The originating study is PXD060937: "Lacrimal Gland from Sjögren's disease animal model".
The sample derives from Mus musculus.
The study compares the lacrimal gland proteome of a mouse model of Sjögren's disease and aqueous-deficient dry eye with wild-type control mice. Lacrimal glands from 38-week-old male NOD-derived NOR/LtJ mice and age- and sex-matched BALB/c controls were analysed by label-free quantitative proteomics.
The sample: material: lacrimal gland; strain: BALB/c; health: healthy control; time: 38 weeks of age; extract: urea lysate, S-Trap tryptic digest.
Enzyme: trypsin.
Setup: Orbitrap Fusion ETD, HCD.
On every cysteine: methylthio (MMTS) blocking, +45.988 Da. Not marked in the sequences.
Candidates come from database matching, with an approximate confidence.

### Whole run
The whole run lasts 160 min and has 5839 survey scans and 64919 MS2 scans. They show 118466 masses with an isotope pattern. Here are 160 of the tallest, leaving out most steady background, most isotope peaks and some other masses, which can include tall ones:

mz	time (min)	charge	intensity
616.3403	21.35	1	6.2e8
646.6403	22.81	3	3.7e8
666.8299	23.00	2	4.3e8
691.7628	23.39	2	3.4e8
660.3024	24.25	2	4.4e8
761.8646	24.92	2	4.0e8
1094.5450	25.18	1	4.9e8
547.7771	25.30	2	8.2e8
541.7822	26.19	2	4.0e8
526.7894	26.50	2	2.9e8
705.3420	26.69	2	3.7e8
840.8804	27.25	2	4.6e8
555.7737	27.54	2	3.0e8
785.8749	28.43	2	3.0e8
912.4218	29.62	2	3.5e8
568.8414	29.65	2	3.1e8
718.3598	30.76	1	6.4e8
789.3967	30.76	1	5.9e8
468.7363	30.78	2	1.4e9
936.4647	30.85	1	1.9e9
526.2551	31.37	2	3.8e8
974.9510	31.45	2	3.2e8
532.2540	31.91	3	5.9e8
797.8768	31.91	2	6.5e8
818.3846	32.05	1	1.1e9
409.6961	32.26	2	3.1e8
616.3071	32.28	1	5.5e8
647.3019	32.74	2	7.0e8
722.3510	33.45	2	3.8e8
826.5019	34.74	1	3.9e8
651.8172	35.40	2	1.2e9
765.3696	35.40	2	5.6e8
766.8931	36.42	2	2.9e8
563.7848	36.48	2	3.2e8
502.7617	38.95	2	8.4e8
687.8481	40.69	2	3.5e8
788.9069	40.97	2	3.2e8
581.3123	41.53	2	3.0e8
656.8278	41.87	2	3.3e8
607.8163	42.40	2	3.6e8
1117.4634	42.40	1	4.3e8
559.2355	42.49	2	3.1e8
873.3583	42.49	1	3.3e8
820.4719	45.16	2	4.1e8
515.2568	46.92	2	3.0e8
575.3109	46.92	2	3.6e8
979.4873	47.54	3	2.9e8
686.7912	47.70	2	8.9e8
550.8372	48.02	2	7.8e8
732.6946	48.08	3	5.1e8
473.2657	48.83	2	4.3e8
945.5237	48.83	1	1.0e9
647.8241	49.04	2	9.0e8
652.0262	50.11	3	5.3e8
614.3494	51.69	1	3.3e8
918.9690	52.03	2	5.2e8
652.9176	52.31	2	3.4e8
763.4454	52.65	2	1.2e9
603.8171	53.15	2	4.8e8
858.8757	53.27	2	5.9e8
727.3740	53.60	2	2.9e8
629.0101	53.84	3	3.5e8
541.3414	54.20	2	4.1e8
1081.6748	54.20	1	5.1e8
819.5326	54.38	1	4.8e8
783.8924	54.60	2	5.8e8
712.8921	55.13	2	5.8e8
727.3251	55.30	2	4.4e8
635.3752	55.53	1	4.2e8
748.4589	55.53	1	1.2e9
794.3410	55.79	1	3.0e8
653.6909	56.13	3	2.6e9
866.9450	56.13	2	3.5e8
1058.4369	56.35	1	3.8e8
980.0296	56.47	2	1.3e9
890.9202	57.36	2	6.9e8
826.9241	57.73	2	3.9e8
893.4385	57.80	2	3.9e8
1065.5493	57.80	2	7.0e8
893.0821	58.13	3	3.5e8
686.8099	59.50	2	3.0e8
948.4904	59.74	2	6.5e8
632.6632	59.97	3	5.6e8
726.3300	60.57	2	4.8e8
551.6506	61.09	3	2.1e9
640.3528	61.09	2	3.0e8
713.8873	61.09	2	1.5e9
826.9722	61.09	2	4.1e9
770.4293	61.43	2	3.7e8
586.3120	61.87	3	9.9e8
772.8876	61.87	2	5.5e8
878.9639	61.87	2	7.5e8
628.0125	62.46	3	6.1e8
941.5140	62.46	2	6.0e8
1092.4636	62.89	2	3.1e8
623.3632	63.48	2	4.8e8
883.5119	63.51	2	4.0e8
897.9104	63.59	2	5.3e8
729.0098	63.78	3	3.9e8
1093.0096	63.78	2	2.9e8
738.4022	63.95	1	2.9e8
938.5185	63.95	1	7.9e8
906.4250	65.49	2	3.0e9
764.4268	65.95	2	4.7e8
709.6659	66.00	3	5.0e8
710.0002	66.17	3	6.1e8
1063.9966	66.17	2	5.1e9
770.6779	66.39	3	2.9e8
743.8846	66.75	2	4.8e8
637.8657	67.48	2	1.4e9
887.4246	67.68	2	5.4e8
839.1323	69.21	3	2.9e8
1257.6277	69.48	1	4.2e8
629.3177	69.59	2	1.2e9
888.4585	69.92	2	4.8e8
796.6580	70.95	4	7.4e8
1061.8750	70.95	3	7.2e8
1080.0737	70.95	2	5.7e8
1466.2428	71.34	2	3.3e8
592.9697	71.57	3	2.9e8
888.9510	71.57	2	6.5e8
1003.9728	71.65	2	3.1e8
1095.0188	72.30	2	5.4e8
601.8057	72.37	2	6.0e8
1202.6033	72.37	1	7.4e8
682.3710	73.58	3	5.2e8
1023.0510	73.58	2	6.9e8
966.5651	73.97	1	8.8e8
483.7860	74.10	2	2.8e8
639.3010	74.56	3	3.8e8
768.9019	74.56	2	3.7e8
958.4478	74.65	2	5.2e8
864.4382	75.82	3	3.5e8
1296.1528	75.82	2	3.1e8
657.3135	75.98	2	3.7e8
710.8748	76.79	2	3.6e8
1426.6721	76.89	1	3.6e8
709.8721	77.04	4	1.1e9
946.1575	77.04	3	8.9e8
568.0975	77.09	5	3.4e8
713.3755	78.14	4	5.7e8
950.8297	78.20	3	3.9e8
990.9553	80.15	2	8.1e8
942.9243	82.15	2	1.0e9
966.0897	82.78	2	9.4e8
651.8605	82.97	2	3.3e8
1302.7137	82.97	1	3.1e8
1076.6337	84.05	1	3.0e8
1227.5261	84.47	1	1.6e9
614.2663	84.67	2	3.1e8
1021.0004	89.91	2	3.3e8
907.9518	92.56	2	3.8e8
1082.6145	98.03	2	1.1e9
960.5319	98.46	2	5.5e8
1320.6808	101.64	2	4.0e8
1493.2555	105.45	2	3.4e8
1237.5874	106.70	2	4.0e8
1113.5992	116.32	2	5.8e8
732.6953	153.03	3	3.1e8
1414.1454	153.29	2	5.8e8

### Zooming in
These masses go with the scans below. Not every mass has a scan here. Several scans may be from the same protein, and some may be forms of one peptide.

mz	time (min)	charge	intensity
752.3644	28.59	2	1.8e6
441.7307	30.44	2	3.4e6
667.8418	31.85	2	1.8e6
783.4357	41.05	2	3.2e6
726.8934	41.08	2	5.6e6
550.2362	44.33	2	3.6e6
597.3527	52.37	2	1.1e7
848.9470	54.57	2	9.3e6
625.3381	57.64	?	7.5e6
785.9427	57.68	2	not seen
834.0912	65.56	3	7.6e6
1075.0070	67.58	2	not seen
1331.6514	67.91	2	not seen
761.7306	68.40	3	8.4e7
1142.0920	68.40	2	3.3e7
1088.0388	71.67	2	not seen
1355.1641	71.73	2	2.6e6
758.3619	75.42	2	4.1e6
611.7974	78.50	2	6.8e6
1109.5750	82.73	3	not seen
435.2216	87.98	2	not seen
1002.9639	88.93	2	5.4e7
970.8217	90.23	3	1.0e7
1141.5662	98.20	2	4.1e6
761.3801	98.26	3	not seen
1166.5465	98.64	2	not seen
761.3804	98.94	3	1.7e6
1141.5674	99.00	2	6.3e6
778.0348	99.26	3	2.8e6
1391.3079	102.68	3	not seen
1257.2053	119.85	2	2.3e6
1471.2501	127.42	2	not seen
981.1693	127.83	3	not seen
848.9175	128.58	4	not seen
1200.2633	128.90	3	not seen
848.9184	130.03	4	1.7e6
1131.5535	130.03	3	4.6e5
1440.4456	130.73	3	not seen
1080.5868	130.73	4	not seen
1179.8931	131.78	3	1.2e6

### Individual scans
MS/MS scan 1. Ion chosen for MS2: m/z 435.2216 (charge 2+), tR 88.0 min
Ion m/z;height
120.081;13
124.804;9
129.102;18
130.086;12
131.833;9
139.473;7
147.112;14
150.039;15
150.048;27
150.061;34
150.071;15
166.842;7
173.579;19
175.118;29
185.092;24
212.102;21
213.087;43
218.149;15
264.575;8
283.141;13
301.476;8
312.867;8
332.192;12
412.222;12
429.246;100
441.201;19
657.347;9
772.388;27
Candidate: PDIDPNAK 99%
Fragment annotation:
129.102 y1-H2O
130.086 y1-NH3
147.112 y1
185.092 a2
212.102 int. PN
213.087 b2
218.149 y2
283.141 int. PNA
332.192 y3
412.222 y4-NH3
429.246 y4
441.201 b4
657.347 y6
772.388 y7

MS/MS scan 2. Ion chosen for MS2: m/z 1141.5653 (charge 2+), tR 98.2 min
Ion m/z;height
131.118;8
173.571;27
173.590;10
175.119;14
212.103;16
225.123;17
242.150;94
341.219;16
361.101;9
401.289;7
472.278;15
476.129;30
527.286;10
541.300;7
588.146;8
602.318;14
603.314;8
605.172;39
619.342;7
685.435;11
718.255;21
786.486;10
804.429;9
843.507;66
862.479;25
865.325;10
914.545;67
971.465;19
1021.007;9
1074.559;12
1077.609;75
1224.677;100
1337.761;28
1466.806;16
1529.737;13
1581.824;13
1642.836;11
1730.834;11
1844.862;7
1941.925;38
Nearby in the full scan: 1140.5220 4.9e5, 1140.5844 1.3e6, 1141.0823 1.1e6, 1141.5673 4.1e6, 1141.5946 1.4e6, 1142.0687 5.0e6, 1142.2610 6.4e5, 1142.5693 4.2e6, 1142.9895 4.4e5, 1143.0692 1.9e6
Candidate: IQVPNCDEIFYAGTGNLLLR 99%
Fragment annotation:
175.119 y1
212.103 int. PN
225.123 b2-NH3
242.150 b2
341.219 b3
361.101 int. PNC
401.289 y3
476.129 int. PNCD
605.172 int. PNCDE
685.435 y6
718.255 int. PNCDEI
786.486 y7
843.507 y8
914.545 y9
971.465 y17++
1021.007 y18++
1077.609 y10
1224.677 y11
1337.761 y12
1466.806 y13
1581.824 y14
1730.834 y15
1844.862 y16
1941.925 y17

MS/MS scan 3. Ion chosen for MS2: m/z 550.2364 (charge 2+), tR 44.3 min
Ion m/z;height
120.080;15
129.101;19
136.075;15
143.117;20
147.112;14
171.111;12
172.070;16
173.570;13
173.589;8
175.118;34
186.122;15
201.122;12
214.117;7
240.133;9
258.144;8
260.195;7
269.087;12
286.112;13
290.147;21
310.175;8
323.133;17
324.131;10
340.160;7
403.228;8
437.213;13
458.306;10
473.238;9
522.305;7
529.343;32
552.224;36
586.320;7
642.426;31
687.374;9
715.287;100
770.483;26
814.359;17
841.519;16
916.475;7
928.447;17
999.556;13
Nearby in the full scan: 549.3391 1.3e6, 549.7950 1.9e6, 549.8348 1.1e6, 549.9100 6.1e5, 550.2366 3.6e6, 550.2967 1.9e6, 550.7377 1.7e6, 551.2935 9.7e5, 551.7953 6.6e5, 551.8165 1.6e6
Candidate: GNNVYCLDR 99%
Fragment annotation:
136.075 immonium Y
172.070 b2
175.118 y1
186.122 int. NV-CO
214.117 int. NV
269.087 b3-NH3
286.112 b3
290.147 y2
403.228 y3
552.224 y4
715.287 y5
814.359 y6

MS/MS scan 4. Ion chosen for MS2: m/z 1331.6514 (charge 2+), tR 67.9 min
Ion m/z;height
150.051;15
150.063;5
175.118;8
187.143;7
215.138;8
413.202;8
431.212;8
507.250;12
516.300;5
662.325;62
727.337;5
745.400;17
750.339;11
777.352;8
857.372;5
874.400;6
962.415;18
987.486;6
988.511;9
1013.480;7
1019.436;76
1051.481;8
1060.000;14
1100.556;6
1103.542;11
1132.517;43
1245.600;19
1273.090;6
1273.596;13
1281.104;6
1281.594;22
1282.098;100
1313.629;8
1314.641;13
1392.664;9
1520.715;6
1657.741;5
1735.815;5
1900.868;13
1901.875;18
Candidate: TLESLPATNSQQFILGPDQDSTGSR 99%
Fragment annotation:
175.118 y1
187.143 a2
215.138 b2
413.202 b4-H2O
431.212 b4
507.250 y5
750.339 y7
962.415 y9
1019.436 y10
1051.481 y20-NH3++
1060.000 y20++
1132.517 y11
1245.600 y12
1392.664 y13
1520.715 y14
1735.815 y16

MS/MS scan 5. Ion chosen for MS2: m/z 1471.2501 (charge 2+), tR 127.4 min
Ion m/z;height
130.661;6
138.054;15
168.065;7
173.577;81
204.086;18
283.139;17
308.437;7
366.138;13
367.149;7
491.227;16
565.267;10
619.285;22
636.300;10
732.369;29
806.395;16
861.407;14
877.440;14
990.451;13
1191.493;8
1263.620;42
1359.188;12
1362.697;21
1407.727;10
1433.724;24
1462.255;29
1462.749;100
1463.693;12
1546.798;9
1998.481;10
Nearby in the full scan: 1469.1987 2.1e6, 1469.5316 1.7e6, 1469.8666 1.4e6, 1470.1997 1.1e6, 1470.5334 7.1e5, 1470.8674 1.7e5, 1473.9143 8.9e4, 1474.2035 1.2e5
Candidate: QPPGQQLEEFLQLAVGTVEAGLASESSR 90%
Fragment annotation:
283.139 int. PGQ
491.227 b5-NH3
565.267 y5
619.285 b6-NH3
636.300 b6
732.369 b7-NH3
806.395 y8
861.407 b8-NH3
877.440 y9
990.451 b9-NH3
1263.620 y13
1362.697 y14
1433.724 y15
1462.255 parent-H2O++
1462.749 parent-NH3++
1546.798 y16

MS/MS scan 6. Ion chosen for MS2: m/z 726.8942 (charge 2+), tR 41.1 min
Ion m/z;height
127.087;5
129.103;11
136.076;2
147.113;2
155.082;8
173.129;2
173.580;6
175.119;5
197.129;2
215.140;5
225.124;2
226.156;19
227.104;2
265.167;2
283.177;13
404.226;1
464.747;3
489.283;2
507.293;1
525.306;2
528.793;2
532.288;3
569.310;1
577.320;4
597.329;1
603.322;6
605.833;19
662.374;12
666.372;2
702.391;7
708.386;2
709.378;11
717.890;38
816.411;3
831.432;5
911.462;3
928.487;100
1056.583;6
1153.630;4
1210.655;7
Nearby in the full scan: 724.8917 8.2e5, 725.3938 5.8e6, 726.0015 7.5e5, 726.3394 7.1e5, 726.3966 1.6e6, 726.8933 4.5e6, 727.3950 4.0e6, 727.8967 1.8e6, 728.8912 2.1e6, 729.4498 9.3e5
Candidate: ELGPKPEVAQQTR 99%
Fragment annotation:
127.087 int. GP-CO
155.082 int. GP
175.119 y1
215.140 a2
225.124 b2-H2O
226.156 int. PK
227.104 int. PE
283.177 int. GPK
404.226 y3
464.747 y8++
507.293 b5-H2O
525.306 b5
528.793 y9++
532.288 y4
577.320 y10++
603.322 y5
605.833 y11++
662.374 y12++
702.391 y6
717.890 parent-H2O++
831.432 y7
911.462 y8-NH3
928.487 y8
1056.583 y9
1153.630 y10
1210.655 y11

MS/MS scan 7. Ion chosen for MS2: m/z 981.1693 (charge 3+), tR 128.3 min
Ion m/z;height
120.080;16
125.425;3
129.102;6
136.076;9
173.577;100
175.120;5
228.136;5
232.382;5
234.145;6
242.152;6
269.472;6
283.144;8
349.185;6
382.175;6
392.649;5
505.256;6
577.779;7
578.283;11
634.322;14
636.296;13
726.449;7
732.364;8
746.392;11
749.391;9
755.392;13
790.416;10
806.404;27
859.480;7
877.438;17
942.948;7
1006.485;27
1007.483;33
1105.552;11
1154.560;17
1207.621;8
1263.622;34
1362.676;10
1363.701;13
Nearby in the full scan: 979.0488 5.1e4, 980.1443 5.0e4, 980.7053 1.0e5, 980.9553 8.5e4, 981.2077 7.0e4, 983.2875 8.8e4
The same neutral mass as scan 5, at another charge. Shared peaks include scan 5's y8, y9, y13 and y14.
Candidate: QPPGQQLEEFLQLAVGTVEAGLASESSR 90%
Fragment annotation:
120.080 immonium F
175.120 y1
228.136 int. AVG
242.152 int. QL
349.185 y3
636.296 y6
732.364 b7-NH3
749.391 b7
806.404 y8
877.438 y9
1006.485 y10
1007.483 b9
1105.552 y11
1154.560 b10
1263.622 y13
1362.676 y14

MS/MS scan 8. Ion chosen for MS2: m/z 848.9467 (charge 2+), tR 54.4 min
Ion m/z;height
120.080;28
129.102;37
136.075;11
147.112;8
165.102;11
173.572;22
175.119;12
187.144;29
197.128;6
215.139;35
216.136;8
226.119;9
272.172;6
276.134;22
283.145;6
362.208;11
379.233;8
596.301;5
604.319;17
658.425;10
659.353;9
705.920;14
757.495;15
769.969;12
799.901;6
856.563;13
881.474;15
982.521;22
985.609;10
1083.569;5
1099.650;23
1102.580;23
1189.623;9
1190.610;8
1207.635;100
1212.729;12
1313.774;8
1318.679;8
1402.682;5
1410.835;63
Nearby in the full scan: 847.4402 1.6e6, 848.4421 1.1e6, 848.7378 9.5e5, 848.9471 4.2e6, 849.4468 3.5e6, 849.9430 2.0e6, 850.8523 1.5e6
Candidate: TLFQPQTGTYQTLAK 90%
Fragment annotation:
120.080 immonium F
129.102 y1-H2O
136.075 immonium Y
147.112 y1
187.144 a2
197.128 b2-H2O
215.139 b2
226.119 int. QP
276.134 int. FQ
362.208 b3
604.319 y11++
881.474 y8
982.521 y9
1189.623 y11-H2O
1190.610 y11-NH3
1207.635 y11

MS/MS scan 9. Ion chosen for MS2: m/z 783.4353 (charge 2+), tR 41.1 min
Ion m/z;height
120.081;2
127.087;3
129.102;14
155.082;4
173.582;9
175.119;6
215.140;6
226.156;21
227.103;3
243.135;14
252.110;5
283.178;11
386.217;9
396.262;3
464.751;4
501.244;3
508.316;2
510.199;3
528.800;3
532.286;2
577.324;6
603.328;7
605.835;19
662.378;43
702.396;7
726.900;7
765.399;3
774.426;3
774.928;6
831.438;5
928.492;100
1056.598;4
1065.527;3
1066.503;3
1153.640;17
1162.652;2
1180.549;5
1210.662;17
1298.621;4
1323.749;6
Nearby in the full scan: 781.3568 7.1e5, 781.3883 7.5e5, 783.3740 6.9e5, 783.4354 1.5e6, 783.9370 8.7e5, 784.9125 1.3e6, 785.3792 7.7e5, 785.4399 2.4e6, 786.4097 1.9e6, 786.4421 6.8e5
Compared with scan 6, the neutral mass is about 113.08 Da heavier. The two peak together, so the shorter may have broken off the longer in the ion source. Recurring here: that scan's y8++, y9, y9++, y10, y10++, y11, y11++ and y12++.
Candidate: LELGPKPEVAQQTR 99%
Fragment annotation:
127.087 int. GP-CO
155.082 int. GP
175.119 y1
215.140 a2
226.156 int. PK
227.103 int. PE
243.135 b2
283.178 int. GPK
386.217 y3-H2O
396.262 int. LGPK
464.751 y8++
528.800 y9++
532.286 y4
577.324 y10++
603.328 y5
605.835 y11++
662.378 y12++
702.396 y6
726.900 y13++
774.928 parent-NH3++
831.438 y7
928.492 y8
1056.598 y9
1153.640 y10
1162.652 b11
1210.662 y11
1323.749 y12

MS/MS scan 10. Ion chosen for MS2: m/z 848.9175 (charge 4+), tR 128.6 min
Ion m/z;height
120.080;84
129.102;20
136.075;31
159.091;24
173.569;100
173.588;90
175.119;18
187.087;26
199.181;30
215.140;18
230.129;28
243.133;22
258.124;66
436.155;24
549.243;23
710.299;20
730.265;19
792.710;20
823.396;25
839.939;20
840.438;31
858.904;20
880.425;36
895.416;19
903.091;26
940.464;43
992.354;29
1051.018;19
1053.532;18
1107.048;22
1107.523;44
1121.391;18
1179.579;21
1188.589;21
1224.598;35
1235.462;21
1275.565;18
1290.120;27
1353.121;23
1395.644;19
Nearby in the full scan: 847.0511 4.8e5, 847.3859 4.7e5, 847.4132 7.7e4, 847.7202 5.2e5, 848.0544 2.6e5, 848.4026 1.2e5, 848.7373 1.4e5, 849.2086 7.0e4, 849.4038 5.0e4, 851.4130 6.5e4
Candidate: AWFGLLEEAYNLVQHQVSEGLNALKEECR 90%
Fragment annotation:
120.080 immonium F
136.075 immonium Y
159.091 immonium W
175.119 y1
230.129 a2
258.124 b2
710.299 y5
792.710 y20+++
823.396 y6
1107.048 y19++
1179.579 y20-H2O++
1188.589 y20++
1353.121 y23++

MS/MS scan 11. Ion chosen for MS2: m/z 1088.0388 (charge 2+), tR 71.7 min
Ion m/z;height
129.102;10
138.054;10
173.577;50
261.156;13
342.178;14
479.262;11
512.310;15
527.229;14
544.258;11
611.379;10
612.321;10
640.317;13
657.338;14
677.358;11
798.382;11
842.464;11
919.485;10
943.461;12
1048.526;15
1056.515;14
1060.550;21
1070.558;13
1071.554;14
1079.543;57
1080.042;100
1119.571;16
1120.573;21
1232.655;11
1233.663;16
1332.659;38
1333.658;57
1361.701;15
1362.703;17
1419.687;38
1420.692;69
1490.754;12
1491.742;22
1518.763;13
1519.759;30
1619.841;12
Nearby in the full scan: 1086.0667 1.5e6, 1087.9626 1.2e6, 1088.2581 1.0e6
Candidate: AMLNNLVSPSSGQMELLENK 90%
Fragment annotation:
129.102 y1-H2O
261.156 y2
342.178 int. LNN
527.229 b5-NH3
544.258 b5
640.317 b6-NH3
657.338 b6
1079.543 parent-NH3++
1080.042 parent-NH3++ M+1
1332.659 y12
1333.658 y12 M+1
1419.687 y13
1518.763 y14
Apparently also in the isolation window: QADLEKEELAEELASSLSGR [z=2] - y7 677.358, y9 919.485, y11 1119.571, y12 1232.655, y13 1361.701

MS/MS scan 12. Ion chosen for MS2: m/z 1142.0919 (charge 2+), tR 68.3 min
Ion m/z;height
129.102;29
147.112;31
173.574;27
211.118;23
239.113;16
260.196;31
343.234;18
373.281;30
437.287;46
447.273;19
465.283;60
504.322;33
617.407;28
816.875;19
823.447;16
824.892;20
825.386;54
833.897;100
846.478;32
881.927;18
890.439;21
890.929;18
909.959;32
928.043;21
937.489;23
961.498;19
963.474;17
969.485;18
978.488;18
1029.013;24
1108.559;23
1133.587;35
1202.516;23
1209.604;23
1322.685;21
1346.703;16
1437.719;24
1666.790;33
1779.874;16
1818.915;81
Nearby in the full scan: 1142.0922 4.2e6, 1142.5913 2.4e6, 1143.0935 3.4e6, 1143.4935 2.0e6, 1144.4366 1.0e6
Candidate: IITHPNFNGNTLDNDIMLIK 99%
Fragment annotation:
129.102 y1-H2O
147.112 y1
211.118 int. TH-CO
239.113 int. TH
260.196 y2
373.281 y3
437.287 a4
447.273 b4-H2O
465.283 b4
504.322 y4
617.407 y5
823.447 b7
824.892 b15-H2O++
825.386 b15-NH3++
833.897 b15++
846.478 y7
881.927 b16-NH3++
890.439 b16++
909.959 y16++
937.489 b8
961.498 y8
969.485 y17-H2O++
978.488 y17++
1029.013 y18++
1108.559 b10
1133.587 parent-NH3++
1209.604 b11
1322.685 b12
1346.703 y12
1437.719 b13
1666.790 b15
1779.874 b16
1818.915 y16

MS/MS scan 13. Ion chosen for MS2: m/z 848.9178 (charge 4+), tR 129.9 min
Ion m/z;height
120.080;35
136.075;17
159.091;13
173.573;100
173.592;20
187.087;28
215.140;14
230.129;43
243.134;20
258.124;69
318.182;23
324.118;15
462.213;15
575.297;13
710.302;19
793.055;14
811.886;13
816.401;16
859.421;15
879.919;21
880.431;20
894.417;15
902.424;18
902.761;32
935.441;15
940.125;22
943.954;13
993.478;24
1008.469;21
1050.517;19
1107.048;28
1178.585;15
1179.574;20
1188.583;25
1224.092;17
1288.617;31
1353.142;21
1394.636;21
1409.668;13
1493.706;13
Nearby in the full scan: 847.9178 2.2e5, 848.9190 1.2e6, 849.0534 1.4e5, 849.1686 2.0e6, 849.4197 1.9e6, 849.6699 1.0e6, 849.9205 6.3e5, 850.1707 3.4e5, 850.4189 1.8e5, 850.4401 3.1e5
The same precursor as scan 10. Shared peaks include that scan's b2, y5, y19++, y20++ and y23++.
Candidate: AWFGLLEEAYNLVQHQVSEGLNALKEECR 99%
Fragment annotation:
120.080 immonium F
136.075 immonium Y
159.091 immonium W
215.140 int. LE-CO
230.129 a2
243.134 int. LE
258.124 b2
318.182 int. FGL
324.118 y2
462.213 b4
575.297 b5
710.302 y5
816.401 y21+++
859.421 y22+++
879.919 y15++
894.417 y7
902.424 y23+++
902.761 y23+++ M+1
935.441 y16-NH3++
940.125 y24+++
943.954 y16++
993.478 y17++
1008.469 y8
1107.048 y19++
1178.585 y10
1179.574 y20-H2O++
1188.583 y20++
1224.092 y21++
1288.617 y22++
1353.142 y23++
1394.636 y12
1409.668 y24++
1493.706 y13

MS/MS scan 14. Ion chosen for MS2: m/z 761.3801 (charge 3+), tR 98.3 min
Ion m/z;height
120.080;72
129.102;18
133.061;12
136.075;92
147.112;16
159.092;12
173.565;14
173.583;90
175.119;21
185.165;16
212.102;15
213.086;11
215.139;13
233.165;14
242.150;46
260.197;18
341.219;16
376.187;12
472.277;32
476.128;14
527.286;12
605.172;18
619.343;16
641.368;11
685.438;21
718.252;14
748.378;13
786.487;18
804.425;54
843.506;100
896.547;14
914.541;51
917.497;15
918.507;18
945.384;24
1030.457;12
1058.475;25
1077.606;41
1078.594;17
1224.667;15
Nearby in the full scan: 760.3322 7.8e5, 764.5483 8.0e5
The same neutral mass as scan 2, at another charge and at about the same time. The peaks in common include that scan's b3, y1, y6, y7, y8, y9, y10 and y11.
Candidate: IQVPNCDEIFYAGTGNLLLR 99%
Fragment annotation:
120.080 immonium F
136.075 immonium Y
175.119 y1
212.102 int. PN
242.150 b2
341.219 b3
476.128 int. PNCD
605.172 int. PNCDE
685.438 y6
718.252 int. PNCDEI
786.487 y7
843.506 y8
914.541 y9
945.384 b8
1058.475 b9
1077.606 y10
1224.667 y11

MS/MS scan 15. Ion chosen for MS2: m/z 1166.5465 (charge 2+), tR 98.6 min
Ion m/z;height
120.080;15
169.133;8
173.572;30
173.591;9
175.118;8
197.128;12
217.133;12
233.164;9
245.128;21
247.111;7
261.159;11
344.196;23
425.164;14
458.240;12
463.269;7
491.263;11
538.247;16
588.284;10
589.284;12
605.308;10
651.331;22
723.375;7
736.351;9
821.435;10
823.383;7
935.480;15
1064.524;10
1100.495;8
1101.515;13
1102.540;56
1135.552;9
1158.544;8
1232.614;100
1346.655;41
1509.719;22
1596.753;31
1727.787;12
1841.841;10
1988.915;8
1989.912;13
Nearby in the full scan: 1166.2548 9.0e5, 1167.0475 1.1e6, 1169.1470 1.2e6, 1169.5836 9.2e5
Candidate: FPVFNMSYNPAENAVLLCTR 99%
Fragment annotation:
120.080 immonium F
169.133 int. PV-CO
175.118 y1
197.128 int. PV
217.133 a2
245.128 b2
344.196 b3
425.164 y3
458.240 int. PVFN
463.269 a4
491.263 b4
538.247 y4
588.284 b5-NH3
589.284 int. PVFNM
605.308 b5
651.331 y5
736.351 b6
821.435 y7
823.383 b7
935.480 y8
1064.524 y9
1100.495 b9
1135.552 y10
1232.614 y11
1346.655 y12
1509.719 y13
1596.753 y14
1727.787 y15
1841.841 y16
1988.915 y17
1989.912 y17 M+1

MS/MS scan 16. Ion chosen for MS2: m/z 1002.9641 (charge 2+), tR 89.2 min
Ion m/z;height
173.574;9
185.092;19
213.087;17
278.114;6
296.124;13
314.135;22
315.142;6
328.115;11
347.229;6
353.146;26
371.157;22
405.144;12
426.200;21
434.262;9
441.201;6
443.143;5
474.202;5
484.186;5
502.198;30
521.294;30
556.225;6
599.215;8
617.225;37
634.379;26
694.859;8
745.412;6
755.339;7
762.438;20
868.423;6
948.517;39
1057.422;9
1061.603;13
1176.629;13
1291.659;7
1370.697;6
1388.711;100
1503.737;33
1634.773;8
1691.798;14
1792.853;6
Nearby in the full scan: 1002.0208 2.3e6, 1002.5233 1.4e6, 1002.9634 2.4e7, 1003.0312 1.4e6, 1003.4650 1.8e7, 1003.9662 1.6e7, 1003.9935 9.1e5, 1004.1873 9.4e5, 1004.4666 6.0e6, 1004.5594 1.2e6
Candidate: DPTGMDPDDIWQLSSSLK 99%
Fragment annotation:
185.092 a2
213.087 b2
296.124 b3-H2O
314.135 b3
328.115 int. DPD
347.229 y3
353.146 b4-H2O
371.157 b4
405.144 int. TGMD
434.262 y4
441.201 int. PDDI
443.143 int. DPDD
474.202 a5
484.186 b5-H2O
502.198 b5
521.294 y5
599.215 b6-H2O
617.225 b6
634.379 y6
694.859 y12++
745.412 y7-NH3
755.339 int. PDDIWQ
762.438 y7
948.517 y8
1057.422 b10
1061.603 y9
1176.629 y10
1291.659 y11
1370.697 y12-H2O
1388.711 y12
1503.737 y13
1634.773 y14
1691.798 y15
1792.853 y16

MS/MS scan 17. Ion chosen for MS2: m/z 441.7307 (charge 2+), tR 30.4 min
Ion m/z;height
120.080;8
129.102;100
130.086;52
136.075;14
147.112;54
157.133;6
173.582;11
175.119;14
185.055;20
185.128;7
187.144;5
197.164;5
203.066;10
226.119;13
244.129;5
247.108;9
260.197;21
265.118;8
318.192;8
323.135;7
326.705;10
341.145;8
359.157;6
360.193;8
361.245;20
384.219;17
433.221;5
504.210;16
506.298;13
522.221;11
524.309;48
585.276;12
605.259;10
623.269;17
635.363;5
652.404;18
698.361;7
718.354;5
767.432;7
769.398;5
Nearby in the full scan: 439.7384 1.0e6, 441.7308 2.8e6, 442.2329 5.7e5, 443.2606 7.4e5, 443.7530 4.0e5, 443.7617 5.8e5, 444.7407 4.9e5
Candidate: DDKYTLK 99%
Fragment annotation:
129.102 y1-H2O
130.086 y1-NH3
136.075 immonium Y
147.112 y1
203.066 a2
244.129 int. DK
247.108 int. YT-H2O
260.197 y2
265.118 int. YT
318.192 y5-NH3++
326.705 y5++
341.145 b3-H2O
359.157 b3
361.245 y3
384.219 y6++
433.221 parent-NH3++
504.210 b4-H2O
506.298 y4-H2O
522.221 b4
524.309 y4
605.259 b5-H2O
623.269 b5
652.404 y5
767.432 y6

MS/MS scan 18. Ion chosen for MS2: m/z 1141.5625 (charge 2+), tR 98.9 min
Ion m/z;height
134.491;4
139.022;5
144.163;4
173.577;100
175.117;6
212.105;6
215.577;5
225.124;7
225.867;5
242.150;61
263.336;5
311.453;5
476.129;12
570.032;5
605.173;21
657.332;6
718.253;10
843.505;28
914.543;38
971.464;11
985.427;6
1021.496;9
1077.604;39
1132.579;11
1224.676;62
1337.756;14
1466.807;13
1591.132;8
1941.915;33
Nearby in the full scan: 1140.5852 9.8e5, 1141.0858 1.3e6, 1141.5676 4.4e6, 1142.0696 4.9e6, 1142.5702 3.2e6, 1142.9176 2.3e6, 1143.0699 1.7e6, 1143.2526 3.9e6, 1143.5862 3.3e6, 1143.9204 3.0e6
Same precursor as scan 2. Shared peaks include scan 2's y8, y9, y10, y11, y12, y13, y17 and y17++.
Candidate: IQVPNCDEIFYAGTGNLLLR 90%
Fragment annotation:
175.117 y1
212.105 int. PN
225.124 b2-NH3
242.150 b2
476.129 int. PNCD
605.173 int. PNCDE
718.253 int. PNCDEI
843.505 y8
914.543 y9
971.464 y17++
1077.604 y10
1224.676 y11
1337.756 y12
1466.807 y13
1941.915 y17

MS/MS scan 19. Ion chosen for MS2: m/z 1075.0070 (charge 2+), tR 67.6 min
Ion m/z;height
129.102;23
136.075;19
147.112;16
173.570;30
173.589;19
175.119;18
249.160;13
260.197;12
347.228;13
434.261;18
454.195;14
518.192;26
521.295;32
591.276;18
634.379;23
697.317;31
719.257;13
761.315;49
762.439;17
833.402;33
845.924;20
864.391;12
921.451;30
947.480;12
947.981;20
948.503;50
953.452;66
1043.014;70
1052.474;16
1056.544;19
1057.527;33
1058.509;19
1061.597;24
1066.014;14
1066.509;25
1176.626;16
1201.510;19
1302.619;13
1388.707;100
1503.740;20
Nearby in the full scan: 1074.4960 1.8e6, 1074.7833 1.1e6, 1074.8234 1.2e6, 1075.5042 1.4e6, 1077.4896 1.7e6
Against scan 16, this peptide measures about 144.09 Da heavier. Shared peaks include scan 16's y5, y6, y7, y8, y9, y10, y12 and y13. Moved by the same mass: that scan's b6 to 761.315 (b7 here), b10 to 1201.510 (b11 here).
Candidate: KDPTGM(ox)DPDDIWQLSSSLK 99%
Fragment annotation:
129.102 y1-H2O
147.112 y1
260.197 y2
347.228 y3
434.261 y4
518.192 int. PTGM(ox)D
521.295 y5
634.379 y6
697.317 b7-CH4SO
761.315 b7
762.439 y7
921.451 y17-CH4SO++
948.503 y8
953.452 y17++
1043.014 parent-CH4SO++
1061.597 y9
1066.014 parent-H2O++
1066.509 parent-NH3++
1176.626 y10
1201.510 b11
1388.707 y12
1503.740 y13

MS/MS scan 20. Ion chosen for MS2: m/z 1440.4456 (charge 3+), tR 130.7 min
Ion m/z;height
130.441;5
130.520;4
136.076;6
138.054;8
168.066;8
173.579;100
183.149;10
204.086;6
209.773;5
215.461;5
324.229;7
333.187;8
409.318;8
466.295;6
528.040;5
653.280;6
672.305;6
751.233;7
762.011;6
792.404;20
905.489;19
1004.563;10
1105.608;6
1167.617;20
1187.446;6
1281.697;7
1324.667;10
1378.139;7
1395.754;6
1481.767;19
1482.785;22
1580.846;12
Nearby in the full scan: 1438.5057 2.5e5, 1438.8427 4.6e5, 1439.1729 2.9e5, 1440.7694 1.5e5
Candidate: GQYNTYPIKLFYTSNIPIILQSALVSNLYVISQMLSAR 60%; else anything else 40%
Fragment annotation:
136.076 immonium Y
324.229 int. IPI
333.187 y3
792.404 y7
905.489 y8
1004.563 y9
1167.617 y10
1481.767 y13
1580.846 y14

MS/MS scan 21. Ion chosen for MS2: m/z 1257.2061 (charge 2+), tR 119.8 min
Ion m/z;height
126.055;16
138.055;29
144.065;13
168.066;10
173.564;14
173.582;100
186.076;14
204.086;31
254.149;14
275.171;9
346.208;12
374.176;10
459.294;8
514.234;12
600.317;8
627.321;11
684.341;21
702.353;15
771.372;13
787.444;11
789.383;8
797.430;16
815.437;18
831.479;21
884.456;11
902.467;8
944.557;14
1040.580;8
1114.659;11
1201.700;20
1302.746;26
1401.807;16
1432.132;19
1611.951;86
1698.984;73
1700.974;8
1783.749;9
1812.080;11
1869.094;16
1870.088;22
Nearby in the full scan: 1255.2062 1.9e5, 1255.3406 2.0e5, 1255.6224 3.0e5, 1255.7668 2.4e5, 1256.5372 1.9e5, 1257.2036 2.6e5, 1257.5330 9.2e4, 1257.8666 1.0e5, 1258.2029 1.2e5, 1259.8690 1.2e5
Candidate: GTLMELGISPIVTSGLIMQLLAGAK 99%
Fragment annotation:
254.149 b3-H2O
275.171 y3
346.208 y4
374.176 int. LME
459.294 y5
514.234 b5-H2O
627.321 b6-H2O
684.341 b7-H2O
702.353 b7
787.444 a8
797.430 b8-H2O
815.437 b8
831.479 y8
884.456 b9-H2O
902.467 b9
944.557 y9
1114.659 y11
1201.700 y12
1302.746 y13
1401.807 y14
1611.951 y16
1698.984 y17
1812.080 y18
1869.094 y19
1870.088 y19 M+1

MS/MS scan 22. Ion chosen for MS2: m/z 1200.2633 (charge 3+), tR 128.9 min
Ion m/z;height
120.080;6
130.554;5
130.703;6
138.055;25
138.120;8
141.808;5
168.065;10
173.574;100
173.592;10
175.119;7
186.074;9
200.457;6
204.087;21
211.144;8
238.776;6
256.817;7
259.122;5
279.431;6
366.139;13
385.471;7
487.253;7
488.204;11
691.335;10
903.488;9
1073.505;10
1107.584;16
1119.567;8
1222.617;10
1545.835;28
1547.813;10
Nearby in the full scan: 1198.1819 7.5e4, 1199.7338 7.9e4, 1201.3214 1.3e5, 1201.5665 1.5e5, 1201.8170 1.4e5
Candidate: SSLAQPQMMVVSDVADM(ox)FVPLLDGFLVNVSESR as its M+1 isotope 55%; else SSLAQPQMM(ox)VVSDVADMFVPLLDGFLVNVSESR as its M+1 isotope 15%; else SSLAQPQM(ox)MVVSDVADMFVPLLDGFLVNVSESR as its M+1 isotope 15%; else SSLAQP(ox)QMMVVSDVADMFVPLLDGFLVNVSESR as its M+1 isotope 5%
Too few site-determining ions to place the modification firmly.
Fragment annotation for the leading candidate:
120.080 immonium F
175.119 y1
487.253 b5
488.204 int. PQMM
691.335 y6
903.488 y8
1073.505 b10
1107.584 y10
1222.617 y11
1545.835 y14

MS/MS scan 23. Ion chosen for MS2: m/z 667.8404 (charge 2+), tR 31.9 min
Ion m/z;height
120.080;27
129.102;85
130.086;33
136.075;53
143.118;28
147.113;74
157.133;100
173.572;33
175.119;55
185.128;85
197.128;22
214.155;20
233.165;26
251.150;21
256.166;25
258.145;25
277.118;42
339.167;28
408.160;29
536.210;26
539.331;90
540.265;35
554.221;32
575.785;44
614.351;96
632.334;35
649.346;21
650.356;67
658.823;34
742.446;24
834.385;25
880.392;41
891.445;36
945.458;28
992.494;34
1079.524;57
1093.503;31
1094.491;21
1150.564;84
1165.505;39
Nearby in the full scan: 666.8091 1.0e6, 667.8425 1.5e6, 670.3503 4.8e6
Candidate: ALASTCKPELQK 99%
Fragment annotation:
129.102 y1-H2O
130.086 y1-NH3
147.113 y1
157.133 a2
185.128 b2
256.166 b3
258.145 y2-NH3
540.265 y9++
575.785 y10++
614.351 y5
742.446 y6
891.445 y7
992.494 y8
1079.524 y9
1150.564 y10

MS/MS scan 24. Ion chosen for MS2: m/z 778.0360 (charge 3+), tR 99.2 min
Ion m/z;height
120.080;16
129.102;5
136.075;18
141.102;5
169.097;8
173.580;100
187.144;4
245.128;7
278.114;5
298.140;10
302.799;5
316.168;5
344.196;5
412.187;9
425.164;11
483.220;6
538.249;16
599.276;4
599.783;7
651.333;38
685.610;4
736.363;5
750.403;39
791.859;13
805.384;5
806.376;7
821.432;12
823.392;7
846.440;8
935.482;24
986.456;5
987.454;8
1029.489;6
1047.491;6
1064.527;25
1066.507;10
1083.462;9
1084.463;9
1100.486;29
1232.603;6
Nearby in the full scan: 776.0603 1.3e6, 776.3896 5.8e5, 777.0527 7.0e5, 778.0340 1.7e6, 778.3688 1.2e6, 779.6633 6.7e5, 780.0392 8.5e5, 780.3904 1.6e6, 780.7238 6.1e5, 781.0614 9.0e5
Same neutral mass as scan 15, at another charge. The peaks in common include that scan's b9, y3, y4, y5, y7, y8, y9 and y11.
Candidate: FPVFNMSYNPAENAVLLCTR 99%
Fragment annotation:
120.080 immonium F
136.075 immonium Y
141.102 int. PA-CO
169.097 int. PA
245.128 b2
278.114 int. YN
298.140 int. PAE
344.196 b3
425.164 y3
483.220 int. PAENA
538.249 y4
651.333 y5
736.363 b6
750.403 y6
805.384 b7-H2O
821.432 y7
823.392 b7
935.482 y8
986.456 b8
1047.491 y9-NH3
1064.527 y9
1083.462 b9-NH3
1084.463 b9-NH3 M+1
1100.486 b9
1232.603 y11

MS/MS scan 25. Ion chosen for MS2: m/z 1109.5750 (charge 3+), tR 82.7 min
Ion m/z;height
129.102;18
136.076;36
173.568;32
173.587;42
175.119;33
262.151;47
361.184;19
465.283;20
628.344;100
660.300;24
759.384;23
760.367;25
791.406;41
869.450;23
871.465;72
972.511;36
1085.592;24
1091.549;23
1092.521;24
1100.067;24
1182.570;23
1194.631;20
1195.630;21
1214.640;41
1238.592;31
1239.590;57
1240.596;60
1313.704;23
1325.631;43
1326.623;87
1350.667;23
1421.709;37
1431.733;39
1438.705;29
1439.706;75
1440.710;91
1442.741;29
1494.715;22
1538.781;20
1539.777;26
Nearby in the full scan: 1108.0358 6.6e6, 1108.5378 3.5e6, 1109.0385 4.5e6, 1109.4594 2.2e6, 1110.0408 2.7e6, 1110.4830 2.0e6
Candidate: IITHPNFN(deam)GNTLDNDIM(ox)LIKLSSPATLNSR 15%; else IITHPNFNGN(deam)TLDNDIM(ox)LIKLSSPATLNSR 15%; else IITHPNFNGNTLDNDIM(ox)LIKLSSPATLN(deam)SR 15%; else anything else 55%
Too few site-determining ions to place the modification firmly.
Fragment annotation for the leading candidate:
175.119 y1
262.151 y2
465.283 b4
1092.521 b10-NH3
1431.733 y26++
1438.705 b13

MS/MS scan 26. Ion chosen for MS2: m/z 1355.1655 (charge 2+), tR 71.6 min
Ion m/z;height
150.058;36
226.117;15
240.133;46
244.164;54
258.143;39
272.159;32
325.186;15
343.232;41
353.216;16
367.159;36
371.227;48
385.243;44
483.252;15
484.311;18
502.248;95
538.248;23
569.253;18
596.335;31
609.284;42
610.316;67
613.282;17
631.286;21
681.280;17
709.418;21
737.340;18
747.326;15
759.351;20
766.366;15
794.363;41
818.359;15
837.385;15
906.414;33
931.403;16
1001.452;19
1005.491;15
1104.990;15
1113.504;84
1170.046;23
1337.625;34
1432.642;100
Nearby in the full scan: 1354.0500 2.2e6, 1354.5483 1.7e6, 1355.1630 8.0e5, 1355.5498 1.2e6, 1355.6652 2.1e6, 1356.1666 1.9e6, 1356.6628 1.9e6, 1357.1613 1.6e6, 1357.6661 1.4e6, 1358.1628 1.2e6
Candidate: VSAILPGAPDNELPSNEVFQEPEEK 90%
Fragment annotation:
226.117 int. PGA
240.133 b3-H2O
258.143 b3
272.159 int. SAI
343.232 a4
353.216 b4-H2O
371.227 b4
385.243 int. SAIL
484.311 b5
502.248 y4
569.253 int. PDNEL
613.282 y5-H2O
631.286 y5
709.418 b8
759.351 y6
906.414 y7
1005.491 y8
1104.990 y20-NH3++
1113.504 y20++
1170.046 y21++
1432.642 y12

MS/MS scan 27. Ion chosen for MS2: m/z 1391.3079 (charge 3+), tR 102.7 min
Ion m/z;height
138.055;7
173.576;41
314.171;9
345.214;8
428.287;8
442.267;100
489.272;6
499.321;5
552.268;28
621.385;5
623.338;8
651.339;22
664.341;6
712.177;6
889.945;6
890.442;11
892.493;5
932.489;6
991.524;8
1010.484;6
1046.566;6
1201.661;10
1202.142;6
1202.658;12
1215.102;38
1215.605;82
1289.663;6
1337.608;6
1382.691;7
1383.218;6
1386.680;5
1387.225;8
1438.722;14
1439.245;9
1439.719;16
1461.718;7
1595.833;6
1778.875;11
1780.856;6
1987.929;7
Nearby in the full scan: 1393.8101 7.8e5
Candidate: GQEEGGGWDVEEDLELPPELDVPSGVSGSAEDGFFVPPTK 60%; else anything else 40%
Fragment annotation:
345.214 y3
442.267 y4
552.268 int. PPELD
651.339 int. PPELDV
889.945 y18++
890.442 y18++ M+1
892.493 y8
1215.102 y24++
1215.605 y24++ M+1
1778.875 y18

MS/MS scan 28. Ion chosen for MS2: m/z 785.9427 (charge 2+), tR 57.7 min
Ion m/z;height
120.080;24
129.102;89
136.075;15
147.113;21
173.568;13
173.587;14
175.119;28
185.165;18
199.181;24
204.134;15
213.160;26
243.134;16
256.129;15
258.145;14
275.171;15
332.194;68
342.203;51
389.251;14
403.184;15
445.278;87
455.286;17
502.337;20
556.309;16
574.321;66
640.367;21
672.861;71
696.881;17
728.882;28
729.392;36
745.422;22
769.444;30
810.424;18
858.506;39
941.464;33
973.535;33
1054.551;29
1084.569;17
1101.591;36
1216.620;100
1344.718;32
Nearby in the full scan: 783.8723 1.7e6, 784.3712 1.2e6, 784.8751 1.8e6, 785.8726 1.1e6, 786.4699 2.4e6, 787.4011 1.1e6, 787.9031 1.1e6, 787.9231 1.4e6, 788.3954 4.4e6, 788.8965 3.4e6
Candidate: ILKDQDLQDILTR 99%
Fragment annotation:
175.119 y1
199.181 a2
342.203 int. DIL
389.251 y3
502.337 y4
672.861 y11++
745.422 y6
858.506 y7
973.535 y8
1084.569 y9-NH3
1101.591 y9
1216.620 y10
1344.718 y11

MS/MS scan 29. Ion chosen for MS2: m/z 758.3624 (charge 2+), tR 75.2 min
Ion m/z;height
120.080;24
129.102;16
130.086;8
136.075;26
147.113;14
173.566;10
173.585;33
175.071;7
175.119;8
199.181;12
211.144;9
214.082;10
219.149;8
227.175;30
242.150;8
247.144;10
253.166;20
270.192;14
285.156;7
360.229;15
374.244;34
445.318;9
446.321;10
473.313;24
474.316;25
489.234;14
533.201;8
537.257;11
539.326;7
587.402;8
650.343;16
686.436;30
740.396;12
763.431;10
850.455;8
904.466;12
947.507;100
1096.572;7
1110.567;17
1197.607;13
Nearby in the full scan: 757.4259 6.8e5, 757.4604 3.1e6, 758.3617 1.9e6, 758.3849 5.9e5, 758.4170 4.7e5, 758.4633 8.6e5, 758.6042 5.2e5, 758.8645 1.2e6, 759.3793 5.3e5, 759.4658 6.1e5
Candidate: SSGSSYPSLLQCLK 99%
Fragment annotation:
129.102 y1-H2O
130.086 y1-NH3
136.075 immonium Y
147.113 y1
175.071 b2
214.082 b3-H2O
537.257 y4
650.343 y5
763.431 y6
850.455 y7
947.507 y8
1110.567 y9
1197.607 y10

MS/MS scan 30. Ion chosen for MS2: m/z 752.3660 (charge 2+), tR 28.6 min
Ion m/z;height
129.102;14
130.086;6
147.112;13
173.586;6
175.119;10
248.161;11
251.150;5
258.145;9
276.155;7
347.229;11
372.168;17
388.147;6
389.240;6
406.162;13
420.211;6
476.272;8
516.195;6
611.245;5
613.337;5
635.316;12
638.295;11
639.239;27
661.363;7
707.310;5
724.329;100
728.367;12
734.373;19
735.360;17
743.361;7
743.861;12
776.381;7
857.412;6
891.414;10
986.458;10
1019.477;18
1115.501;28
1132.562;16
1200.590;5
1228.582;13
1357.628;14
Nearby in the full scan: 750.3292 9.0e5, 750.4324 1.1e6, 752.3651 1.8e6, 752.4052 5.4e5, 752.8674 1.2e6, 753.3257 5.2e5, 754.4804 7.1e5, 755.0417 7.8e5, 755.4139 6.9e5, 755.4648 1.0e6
Candidate: RSQLQDEEELEK 99%
Fragment annotation:
129.102 y1-H2O
130.086 y1-NH3
147.112 y1
258.145 y2-H2O
276.155 y2
389.240 y3
420.211 b7-H2O++
613.337 b5
728.367 b6
743.361 parent-H2O++
743.861 parent-NH3++
857.412 b7
986.458 b8
1115.501 b9
1200.590 a10
1228.582 b10
1357.628 b11

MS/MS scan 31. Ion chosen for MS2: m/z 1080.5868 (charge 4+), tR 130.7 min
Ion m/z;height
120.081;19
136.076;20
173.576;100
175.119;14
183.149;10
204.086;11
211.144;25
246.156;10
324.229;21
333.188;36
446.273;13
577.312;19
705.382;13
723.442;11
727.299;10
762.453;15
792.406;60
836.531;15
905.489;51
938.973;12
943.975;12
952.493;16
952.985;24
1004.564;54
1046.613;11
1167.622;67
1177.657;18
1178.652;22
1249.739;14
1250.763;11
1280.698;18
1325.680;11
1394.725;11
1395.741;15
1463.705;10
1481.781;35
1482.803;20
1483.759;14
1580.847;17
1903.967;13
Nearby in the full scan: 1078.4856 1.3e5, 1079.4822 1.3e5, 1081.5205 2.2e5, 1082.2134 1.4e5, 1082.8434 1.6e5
Candidate: GQYNTYPIKLFYTSNIPIILQSALVSNLYVISQMLSAR 90%
Fragment annotation:
120.081 immonium F
136.076 immonium Y
175.119 y1
183.149 int. PI-CO
211.144 int. PI
246.156 y2
324.229 int. IPI
333.188 y3
446.273 y4
577.312 y5
705.382 y6
727.299 b6
762.453 int. PIKLFY
792.406 y7
905.489 y8
943.975 b16-NH3++
952.493 b16++
1004.564 y9
1167.622 y10
1280.698 y11
1325.680 b11
1481.781 y13
1580.847 y14
1903.967 b16

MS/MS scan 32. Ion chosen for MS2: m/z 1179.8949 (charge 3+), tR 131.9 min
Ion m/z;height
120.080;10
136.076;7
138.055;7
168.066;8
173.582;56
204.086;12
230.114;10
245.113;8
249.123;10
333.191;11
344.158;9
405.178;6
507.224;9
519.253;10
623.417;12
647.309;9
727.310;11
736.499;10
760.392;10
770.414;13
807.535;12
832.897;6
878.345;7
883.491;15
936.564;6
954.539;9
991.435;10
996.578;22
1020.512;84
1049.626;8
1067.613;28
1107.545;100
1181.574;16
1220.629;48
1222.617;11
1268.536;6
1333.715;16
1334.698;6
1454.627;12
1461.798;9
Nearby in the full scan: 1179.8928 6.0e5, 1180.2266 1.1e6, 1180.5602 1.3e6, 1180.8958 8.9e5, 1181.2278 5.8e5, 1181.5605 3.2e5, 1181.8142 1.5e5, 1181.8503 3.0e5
Candidate: TQNYMQELMENAVFTFEQLLSPYLQGEASR 90%
Fragment annotation:
120.080 immonium F
136.076 immonium Y
230.114 b2
249.123 int. FT
333.191 y3
344.158 b3
405.178 int. FEQ
507.224 b4
519.253 y5
647.309 y6
760.392 y7
878.345 b7-NH3
1020.512 y9
1107.545 y10
1220.629 y11
1268.536 b10
1333.715 y12

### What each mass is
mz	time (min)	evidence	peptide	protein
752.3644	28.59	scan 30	RSQLQDEEELEK	Cyp4a12b
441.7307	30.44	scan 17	DDKYTLK	Spcs2
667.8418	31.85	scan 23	ALASTCKPELQK	Niban1
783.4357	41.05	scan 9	LELGPKPEVAQQTR	Copa
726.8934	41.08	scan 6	ELGPKPEVAQQTR	Copa
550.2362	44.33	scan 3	GNNVYCLDR	Copa
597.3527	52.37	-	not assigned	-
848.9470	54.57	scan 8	TLFQPQTGTYQTLAK	Sec24c
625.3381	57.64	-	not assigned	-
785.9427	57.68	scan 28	ILKDQDLQDILTR	Cyp4a12b (or a close relative)
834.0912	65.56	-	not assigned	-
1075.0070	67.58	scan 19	KDPTGM(ox)DPDDIWQLSSSLK	Spcs2
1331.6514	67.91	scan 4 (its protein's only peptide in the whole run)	TLESLPATNSQQFILGPDQDSTGSR	Slc31a2 (rests on one peptide)
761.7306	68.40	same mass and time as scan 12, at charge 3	IITHPNFNGNTLDNDIMLIK	Trypsin (P00761) of Sus scrofa, a contaminant
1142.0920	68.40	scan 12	IITHPNFNGNTLDNDIMLIK	Trypsin (P00761) of Sus scrofa, a contaminant
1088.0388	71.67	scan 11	AMLNNLVSPSSGQMELLENK	Htatip2
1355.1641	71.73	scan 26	VSAILPGAPDNELPSNEVFQEPEEK	Niban1
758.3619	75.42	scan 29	SSGSSYPSLLQCLK	Trypsin (P00761) of Sus scrofa, a contaminant
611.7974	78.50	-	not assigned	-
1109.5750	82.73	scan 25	IITHPNFN(deam)GNTLDNDIM(ox)LIKLSSPATLNSR (only a guess)	Trypsin (P00761) of Sus scrofa, a contaminant, if the peptide is right
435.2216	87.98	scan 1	PDIDPNAK	Copa
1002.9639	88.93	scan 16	DPTGMDPDDIWQLSSSLK	Spcs2
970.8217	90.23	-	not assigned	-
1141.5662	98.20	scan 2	IQVPNCDEIFYAGTGNLLLR	Copa
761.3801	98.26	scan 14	IQVPNCDEIFYAGTGNLLLR	Copa
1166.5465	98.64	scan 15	FPVFNMSYNPAENAVLLCTR	Copa
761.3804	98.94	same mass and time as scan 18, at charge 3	IQVPNCDEIFYAGTGNLLLR	Copa
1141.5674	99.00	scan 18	IQVPNCDEIFYAGTGNLLLR	Copa
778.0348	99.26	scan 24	FPVFNMSYNPAENAVLLCTR	Copa
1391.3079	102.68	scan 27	GQEEGGGWDVEEDLELPPELDVPSGVSGSAEDGFFVPPTK (uncertain)	Copa, if the peptide is right
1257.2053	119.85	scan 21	GTLMELGISPIVTSGLIMQLLAGAK	Sec61a1 (or a close relative)
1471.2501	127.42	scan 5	QPPGQQLEEFLQLAVGTVEAGLASESSR	Mms19
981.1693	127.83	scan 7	QPPGQQLEEFLQLAVGTVEAGLASESSR	Mms19
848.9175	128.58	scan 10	AWFGLLEEAYNLVQHQVSEGLNALKEECR	Niban1
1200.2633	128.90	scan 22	SSLAQPQMMVVSDVADM(ox)FVPLLDGFLVNVSESR as its M+1 isotope (site uncertain)	Sec24c
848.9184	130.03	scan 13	AWFGLLEEAYNLVQHQVSEGLNALKEECR	Niban1
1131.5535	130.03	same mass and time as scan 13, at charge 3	AWFGLLEEAYNLVQHQVSEGLNALKEECR	Niban1
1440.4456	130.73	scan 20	GQYNTYPIKLFYTSNIPIILQSALVSNLYVISQMLSAR (uncertain)	Sec61a1, if the peptide is right
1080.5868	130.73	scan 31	GQYNTYPIKLFYTSNIPIILQSALVSNLYVISQMLSAR	Sec61a1
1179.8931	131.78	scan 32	TQNYMQELMENAVFTFEQLLSPYLQGEASR	Niban1

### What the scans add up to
- Scans 1, 2, 3, 6, 9, 14, 15, 18 and 24: 6 peptides of Coatomer subunit alpha (Copa, Q8CIE6). These scans cover residues 363-382, 448-467, 575-583, 786-793 and 1129-1142 of its 1224 residues. Scan 27 may belong here too.
- Scans 8 and 22: 2 peptides of SEC24 homolog C, COPII coat complex component (Sec24c, G3X972). These scans cover residues 565-597 and 673-687 of its 1096 residues.
- Scans 10, 13, 23, 26 and 32: 4 peptides of Protein Niban 1 (Niban1, Q3UW53). These scans cover residues 270-298, 438-467, 510-521 and 600-624 of its 926 residues.
- Scans 12 and 29: 2 peptides of Trypsin (P00761, Sus scrofa), a common contaminant. These scans cover residues 78-97 and 134-147 of its 231 residues. Scan 25 may belong here too.
- Scans 16, 17 and 19: 3 peptides of Signal peptidase complex subunit 2 (Spcs2, Q9CYN2). These scans cover residues 146-164 and 167-173 of its 226 residues.
- Scans 21 and 31: 2 peptides of Protein transport protein Sec61 subunit alpha isoform 1 (Sec61a1, P61620). These scans cover residues 74-98 and 274-311 of its 476 residues. 1 of the peptides could also come from a close relative. Scan 20 may belong here too.
- Scans 28 and 30: 2 peptides of Cytochrome P450 4A12B (Cyp4a12b, A2A974). These scans cover residues 64-76 and 269-280 of its 508 residues. 1 of the peptides could also come from a close relative.